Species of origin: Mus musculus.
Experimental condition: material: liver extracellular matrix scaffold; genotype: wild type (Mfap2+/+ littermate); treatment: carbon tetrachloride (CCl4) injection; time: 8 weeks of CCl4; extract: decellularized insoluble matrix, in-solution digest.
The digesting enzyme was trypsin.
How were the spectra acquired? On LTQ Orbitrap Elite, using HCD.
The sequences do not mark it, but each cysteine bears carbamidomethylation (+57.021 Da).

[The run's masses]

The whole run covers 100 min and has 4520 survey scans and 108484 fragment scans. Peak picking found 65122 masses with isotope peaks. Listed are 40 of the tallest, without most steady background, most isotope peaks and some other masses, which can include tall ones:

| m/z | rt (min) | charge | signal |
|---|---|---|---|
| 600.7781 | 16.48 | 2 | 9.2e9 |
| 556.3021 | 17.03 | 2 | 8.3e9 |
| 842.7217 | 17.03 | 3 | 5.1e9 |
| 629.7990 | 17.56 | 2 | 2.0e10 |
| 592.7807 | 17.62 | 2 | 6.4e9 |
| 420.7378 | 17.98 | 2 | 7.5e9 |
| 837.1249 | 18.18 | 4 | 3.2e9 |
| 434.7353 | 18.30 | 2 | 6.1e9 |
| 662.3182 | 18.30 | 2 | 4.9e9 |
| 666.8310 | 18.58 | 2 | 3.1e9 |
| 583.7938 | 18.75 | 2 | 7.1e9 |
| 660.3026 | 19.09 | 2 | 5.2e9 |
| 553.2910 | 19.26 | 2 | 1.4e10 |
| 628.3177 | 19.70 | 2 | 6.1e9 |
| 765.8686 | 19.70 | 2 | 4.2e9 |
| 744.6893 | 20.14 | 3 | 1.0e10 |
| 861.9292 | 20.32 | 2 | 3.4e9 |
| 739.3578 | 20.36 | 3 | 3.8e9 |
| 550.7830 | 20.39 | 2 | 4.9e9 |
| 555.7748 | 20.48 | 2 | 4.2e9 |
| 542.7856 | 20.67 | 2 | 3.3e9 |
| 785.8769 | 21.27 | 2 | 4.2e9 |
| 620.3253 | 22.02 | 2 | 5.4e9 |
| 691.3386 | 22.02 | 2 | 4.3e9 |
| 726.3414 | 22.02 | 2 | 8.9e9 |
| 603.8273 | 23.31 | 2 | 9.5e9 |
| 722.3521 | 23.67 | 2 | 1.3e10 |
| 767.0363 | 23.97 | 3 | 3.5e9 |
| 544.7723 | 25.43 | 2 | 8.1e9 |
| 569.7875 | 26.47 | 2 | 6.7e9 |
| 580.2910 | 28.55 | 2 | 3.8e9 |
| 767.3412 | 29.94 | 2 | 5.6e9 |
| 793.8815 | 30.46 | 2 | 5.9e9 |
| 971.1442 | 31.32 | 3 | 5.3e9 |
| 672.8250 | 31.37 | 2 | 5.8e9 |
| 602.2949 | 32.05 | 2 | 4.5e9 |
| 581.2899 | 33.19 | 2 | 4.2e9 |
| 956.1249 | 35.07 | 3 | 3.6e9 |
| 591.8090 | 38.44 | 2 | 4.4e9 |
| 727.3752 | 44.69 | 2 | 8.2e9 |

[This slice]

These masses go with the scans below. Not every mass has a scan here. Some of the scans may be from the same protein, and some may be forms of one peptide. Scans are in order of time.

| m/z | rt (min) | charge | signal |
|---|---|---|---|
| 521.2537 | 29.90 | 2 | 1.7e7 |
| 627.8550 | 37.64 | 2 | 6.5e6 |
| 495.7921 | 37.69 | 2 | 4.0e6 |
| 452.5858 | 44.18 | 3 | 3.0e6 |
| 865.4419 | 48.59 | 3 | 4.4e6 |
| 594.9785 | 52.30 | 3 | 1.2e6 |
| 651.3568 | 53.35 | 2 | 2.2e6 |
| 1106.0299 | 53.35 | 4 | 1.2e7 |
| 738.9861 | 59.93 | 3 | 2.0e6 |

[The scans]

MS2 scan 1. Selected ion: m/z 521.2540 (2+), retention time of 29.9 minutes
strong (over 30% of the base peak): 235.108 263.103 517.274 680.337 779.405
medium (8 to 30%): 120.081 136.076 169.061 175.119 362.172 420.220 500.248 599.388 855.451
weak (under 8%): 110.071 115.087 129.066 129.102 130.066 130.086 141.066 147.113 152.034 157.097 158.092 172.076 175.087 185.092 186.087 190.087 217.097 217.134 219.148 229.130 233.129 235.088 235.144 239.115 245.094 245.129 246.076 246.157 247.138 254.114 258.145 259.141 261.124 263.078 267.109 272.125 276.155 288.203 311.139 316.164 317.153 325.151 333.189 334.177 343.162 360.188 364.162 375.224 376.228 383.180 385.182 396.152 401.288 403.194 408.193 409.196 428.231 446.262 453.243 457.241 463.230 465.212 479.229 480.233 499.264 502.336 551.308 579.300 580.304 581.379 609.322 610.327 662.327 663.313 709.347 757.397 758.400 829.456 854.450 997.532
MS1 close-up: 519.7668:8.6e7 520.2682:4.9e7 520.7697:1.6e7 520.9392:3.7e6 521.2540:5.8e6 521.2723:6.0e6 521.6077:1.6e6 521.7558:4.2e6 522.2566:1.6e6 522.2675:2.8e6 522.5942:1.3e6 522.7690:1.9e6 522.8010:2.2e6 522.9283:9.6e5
Plausible peptides:
1) DFVYPSSAR	0.99
Fragment assignments: 120.081 [F immonium], 136.076 [Y immonium], 157.097 [PS-28 internal], 158.092 [y1-17], 175.119 [y1], 185.092 [PS internal], 229.130 [y2-17], 233.129 [YP-28 internal], 235.108 [a2], 245.094 [b2-18], 246.157 [y2], 254.114 [PSS-18 internal], 259.141 [y5^2], 261.124 [YP internal], 263.103 [b2], 272.125 [PSS internal], 316.164 [y3-17], 333.189 [y3], 334.177 [a3], 343.162 [PSSA internal], 362.172 [b3], 403.194 [y4-17], 420.220 [y4], 499.264 [y5-18], 500.248 [y5-17], 517.274 [y5], 662.327 [y6-18], 663.313 [y6-17], 680.337 [y6], 779.405 [y7]
Likely also present: VPEHTPADDPTLLR (3+), giving 288.203 [y2], 401.288 [y3], 463.230 [b4], 502.336 [y4], 599.388 [y5], 997.532 [y9]

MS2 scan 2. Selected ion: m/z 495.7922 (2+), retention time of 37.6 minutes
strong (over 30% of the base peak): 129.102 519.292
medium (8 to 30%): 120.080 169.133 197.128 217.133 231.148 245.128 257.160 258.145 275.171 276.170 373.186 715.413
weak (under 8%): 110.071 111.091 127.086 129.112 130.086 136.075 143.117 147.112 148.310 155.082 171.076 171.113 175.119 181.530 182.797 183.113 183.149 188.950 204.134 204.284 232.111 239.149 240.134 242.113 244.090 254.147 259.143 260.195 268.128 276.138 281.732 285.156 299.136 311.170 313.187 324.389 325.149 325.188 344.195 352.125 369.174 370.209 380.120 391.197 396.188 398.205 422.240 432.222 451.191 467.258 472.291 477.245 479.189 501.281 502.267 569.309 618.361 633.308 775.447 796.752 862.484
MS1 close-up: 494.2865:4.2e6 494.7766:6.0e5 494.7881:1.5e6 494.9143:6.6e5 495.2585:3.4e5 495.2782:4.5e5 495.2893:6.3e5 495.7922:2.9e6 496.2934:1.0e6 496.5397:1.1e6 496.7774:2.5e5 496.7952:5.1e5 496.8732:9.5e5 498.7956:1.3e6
Plausible peptides:
1) KFPVPFQK	0.99
Fragment assignments: 120.080 [F immonium], 129.102 [y1-18], 130.086 [y1-17], 147.112 [y1], 257.160 [y2-18], 258.145 [y2-17], 259.143 [b2-17], 275.171 [y2], 276.170 [b2], 344.195 [FPV internal], 373.186 [PFQ internal], 422.240 [y3], 472.291 [b4], 501.281 [y4-18], 502.267 [y4-17], 519.292 [y4], 569.309 [PVPFQ internal], 618.361 [y5], 715.413 [y6], 862.484 [y7]

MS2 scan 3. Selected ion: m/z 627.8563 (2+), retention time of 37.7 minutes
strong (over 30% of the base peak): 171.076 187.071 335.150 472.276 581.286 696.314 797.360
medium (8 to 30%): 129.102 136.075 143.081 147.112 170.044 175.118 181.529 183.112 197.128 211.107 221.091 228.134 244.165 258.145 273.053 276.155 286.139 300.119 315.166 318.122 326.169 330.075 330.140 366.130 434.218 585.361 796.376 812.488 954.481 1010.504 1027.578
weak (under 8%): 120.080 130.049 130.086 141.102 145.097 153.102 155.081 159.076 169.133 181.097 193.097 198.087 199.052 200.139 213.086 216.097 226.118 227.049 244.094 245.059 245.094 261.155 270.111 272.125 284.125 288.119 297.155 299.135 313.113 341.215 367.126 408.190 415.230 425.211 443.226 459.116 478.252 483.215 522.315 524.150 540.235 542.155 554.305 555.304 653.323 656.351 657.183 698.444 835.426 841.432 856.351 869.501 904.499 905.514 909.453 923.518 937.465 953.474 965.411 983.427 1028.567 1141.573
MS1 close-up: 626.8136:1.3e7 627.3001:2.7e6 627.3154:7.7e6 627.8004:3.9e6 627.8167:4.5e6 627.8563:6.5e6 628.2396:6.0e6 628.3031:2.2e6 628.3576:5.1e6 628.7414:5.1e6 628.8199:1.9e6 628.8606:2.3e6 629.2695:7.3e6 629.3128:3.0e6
Plausible peptides:
1) LNSQNILPVEK	0.99
Fragment assignments: 129.102 [y1-18], 130.086 [y1-17], 147.112 [y1], 200.139 [a2], 211.107 [b2-17], 228.134 [b2], 258.145 [y2-18], 276.155 [y2], 297.155 [b3-18], 315.166 [b3], 326.169 [PVE internal], 330.140 [NSQ internal], 341.215 [y6-17^2], 415.230 [a4], 425.211 [b4-18], 443.226 [b4], 472.276 [y4], 540.235 [b5-17], 585.361 [y5], 653.323 [b6-17], 698.444 [y6], 812.488 [y7], 923.518 [y8-17], 1027.578 [y9]

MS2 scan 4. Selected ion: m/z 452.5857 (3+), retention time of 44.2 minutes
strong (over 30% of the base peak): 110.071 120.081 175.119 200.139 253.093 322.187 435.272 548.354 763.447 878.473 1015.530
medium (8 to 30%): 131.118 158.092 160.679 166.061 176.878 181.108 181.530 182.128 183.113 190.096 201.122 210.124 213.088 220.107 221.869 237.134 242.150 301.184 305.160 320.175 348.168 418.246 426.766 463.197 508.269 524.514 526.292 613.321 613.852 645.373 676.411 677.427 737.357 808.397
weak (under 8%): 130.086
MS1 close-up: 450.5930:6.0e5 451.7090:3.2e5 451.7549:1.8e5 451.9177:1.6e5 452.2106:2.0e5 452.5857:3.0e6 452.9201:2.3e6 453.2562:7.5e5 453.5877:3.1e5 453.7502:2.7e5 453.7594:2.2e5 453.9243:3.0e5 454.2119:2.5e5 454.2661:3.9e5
Plausible peptides:
1) IQVHDSGALLFR	0.99
Fragment assignments: 110.071 [H immonium], 120.081 [F immonium], 158.092 [y1-17], 175.119 [y1], 237.134 [VH internal], 242.150 [b2], 253.093 [HD internal], 305.160 [y2-17], 322.187 [y2], 418.246 [y3-17], 435.272 [y3], 508.269 [y9^2], 548.354 [y4], 613.321 [y11-17^2], 676.411 [y6], 737.357 [b7], 763.447 [y7], 808.397 [b8], 878.473 [y8], 1015.530 [y9]

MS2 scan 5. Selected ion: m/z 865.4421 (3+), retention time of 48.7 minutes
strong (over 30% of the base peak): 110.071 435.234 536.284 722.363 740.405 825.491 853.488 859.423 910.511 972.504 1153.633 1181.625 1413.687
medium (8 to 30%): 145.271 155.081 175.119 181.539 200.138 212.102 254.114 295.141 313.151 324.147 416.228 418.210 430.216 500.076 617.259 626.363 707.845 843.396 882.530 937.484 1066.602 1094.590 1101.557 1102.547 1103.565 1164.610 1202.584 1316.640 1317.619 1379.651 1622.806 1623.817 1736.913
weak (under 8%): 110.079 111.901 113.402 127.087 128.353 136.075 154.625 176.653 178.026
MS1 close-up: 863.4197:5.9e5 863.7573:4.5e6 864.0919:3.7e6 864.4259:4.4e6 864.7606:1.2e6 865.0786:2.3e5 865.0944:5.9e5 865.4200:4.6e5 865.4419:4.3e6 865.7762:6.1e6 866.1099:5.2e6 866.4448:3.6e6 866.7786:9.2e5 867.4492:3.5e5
Plausible peptides:
1) ATSRPINLGPSSPNTEIHWTPYR	0.99
Fragment assignments: 110.071 [H immonium], 136.075 [Y immonium], 155.081 [b2-18], 175.119 [y1], 212.102 [PN internal], 295.141 [PNT-18 internal], 313.151 [PNT internal], 324.147 [HW internal], 416.228 [b4], 418.210 [y3-17], 430.216 [y6^2], 435.234 [y3], 536.284 [y4], 626.363 [b6], 722.363 [y5], 740.405 [b7], 825.491 [a8], 853.488 [b8], 859.423 [y6], 910.511 [b9], 972.504 [y7], 1066.602 [a11], 1094.590 [b11], 1101.557 [y8], 1153.633 [a12], 1164.610 [b12-17], 1181.625 [b12], 1202.584 [y9], 1316.640 [y10], 1413.687 [y11], 1622.806 [b16], 1623.817 [b16+i]

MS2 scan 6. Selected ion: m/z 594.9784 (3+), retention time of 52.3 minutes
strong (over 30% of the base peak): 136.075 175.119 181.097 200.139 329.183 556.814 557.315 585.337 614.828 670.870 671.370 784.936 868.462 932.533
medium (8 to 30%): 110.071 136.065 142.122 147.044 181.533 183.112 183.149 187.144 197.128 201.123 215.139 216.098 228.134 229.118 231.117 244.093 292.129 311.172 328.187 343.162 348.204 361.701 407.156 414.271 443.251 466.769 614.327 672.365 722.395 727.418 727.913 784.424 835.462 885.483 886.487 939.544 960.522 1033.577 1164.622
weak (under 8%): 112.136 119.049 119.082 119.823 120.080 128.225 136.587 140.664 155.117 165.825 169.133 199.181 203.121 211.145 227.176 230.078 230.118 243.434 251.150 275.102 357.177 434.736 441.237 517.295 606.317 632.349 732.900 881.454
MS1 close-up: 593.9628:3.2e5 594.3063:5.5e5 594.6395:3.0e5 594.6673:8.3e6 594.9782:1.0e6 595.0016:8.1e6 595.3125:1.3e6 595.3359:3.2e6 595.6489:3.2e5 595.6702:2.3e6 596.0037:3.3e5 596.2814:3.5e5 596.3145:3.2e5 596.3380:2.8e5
Plausible peptides:
1) YQDLVMTPIHPALER	0.99
Fragment assignments: 110.071 [H immonium], 136.075 [Y immonium], 175.119 [y1], 275.102 [b2-17], 292.129 [b2], 328.187 [DLV internal], 348.204 [PIH internal], 357.177 [QDL internal], 361.701 [y6^2], 407.156 [b3], 466.769 [y8^2], 517.295 [y9^2], 585.337 [y5], 632.349 [y11^2], 722.395 [y6], 932.533 [y8], 1033.577 [y9], 1164.622 [y10]

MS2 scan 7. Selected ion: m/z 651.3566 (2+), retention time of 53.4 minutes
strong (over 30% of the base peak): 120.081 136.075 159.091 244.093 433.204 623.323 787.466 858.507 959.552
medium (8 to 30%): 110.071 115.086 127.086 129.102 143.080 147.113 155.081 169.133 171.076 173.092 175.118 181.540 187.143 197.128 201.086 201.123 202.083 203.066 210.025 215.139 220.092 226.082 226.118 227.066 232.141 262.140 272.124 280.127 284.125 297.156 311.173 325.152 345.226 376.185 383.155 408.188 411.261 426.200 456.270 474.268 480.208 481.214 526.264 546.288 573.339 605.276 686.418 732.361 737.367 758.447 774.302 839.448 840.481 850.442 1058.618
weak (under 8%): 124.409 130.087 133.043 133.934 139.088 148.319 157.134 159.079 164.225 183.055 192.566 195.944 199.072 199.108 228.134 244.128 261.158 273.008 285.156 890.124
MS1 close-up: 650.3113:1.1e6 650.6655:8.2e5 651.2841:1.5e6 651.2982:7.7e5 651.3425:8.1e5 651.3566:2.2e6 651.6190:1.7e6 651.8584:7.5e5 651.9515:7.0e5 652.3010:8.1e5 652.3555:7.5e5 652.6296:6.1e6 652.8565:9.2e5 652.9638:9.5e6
Plausible peptides:
1) ENVTATLVELGR	0.99
Fragment assignments: 175.118 [y1], 226.082 [b2-18], 227.066 [b2-17], 232.141 [y2], 244.093 [b2], 325.152 [b3-18], 345.226 [y3], 426.200 [b4-18], 474.268 [y4], 573.339 [y5], 686.418 [y6], 787.466 [y7], 840.481 [y8-18], 858.507 [y8], 959.552 [y9], 1058.618 [y10]

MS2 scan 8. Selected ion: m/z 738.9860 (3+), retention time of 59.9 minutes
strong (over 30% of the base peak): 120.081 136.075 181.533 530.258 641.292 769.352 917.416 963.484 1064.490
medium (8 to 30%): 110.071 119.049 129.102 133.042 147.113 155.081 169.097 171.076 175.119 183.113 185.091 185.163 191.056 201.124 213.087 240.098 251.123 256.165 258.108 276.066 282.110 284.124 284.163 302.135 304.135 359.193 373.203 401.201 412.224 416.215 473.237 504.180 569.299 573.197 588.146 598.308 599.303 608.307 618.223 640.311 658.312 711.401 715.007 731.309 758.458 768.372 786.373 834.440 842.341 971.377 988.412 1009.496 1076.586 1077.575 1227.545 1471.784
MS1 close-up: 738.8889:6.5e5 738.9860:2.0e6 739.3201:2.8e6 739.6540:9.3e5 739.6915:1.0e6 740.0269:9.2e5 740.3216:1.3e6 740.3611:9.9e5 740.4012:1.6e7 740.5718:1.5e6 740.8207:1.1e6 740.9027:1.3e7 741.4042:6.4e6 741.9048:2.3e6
Plausible peptides:
1) IDCDNLEQYFMQQGGGPDK	0.99
Fragment assignments: 120.081 [F immonium], 129.102 [y1-18], 133.042 [C(cam) immonium], 136.075 [Y immonium], 147.113 [y1], 155.081 [GP internal], 185.091 [PD-28 internal], 201.124 [a2], 213.087 [PD internal], 240.098 [EQ-18 internal], 258.108 [EQ internal], 276.066 [DC internal], 359.193 [y3], 416.215 [y4], 473.237 [y5], 504.180 [b4], 530.258 [y6], 618.223 [b5], 640.311 [y7-18], 641.292 [y7-17], 658.312 [y7], 731.309 [b6], 768.372 [y8-18], 769.352 [y8-17], 786.373 [y8], 842.341 [b7-18], 917.416 [y9], 971.377 [b8-17], 988.412 [b8], 1064.490 [y10], 1227.545 [y11]

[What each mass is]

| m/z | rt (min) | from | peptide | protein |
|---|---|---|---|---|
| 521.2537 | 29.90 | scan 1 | DFVYPSSAR | Sorbs3 |
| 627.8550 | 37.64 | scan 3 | LNSQNILPVEK | Acnat2 |
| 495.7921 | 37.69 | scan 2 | KFPVPFQK | Ugt1a1 |
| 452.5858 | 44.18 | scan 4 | IQVHDSGALLFR | Acnat2 |
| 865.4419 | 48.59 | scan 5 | ATSRPINLGPSSPNTEIHWTPYR | Sorbs3 |
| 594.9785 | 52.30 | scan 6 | YQDLVMTPIHPALER | Acnat2 |
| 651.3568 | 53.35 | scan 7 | ENVTATLVELGR | Ugt1a1 |
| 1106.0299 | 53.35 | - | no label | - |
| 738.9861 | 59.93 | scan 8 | IDCDNLEQYFMQQGGGPDK | Ddx1 |

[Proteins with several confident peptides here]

- Scans 1 and 5: 2 peptides of Vinexin (Sorbs3, Q9R1Z8). These scans cover residues 419-427 and 658-680 of its 733 residues.
- Scans 2 and 7: 2 peptides of UDP-glucuronosyltransferase 1A1 (Ugt1a1, Q63886). These scans cover residues 80-99 of its 535 residues.
- Scans 3, 4 and 6: 3 peptides of Acyl-coenzyme A amino acid N-acyltransferase 2 (Acnat2, Q8BGG9). These scans cover residues 270-296 and 306-316 of its 420 residues.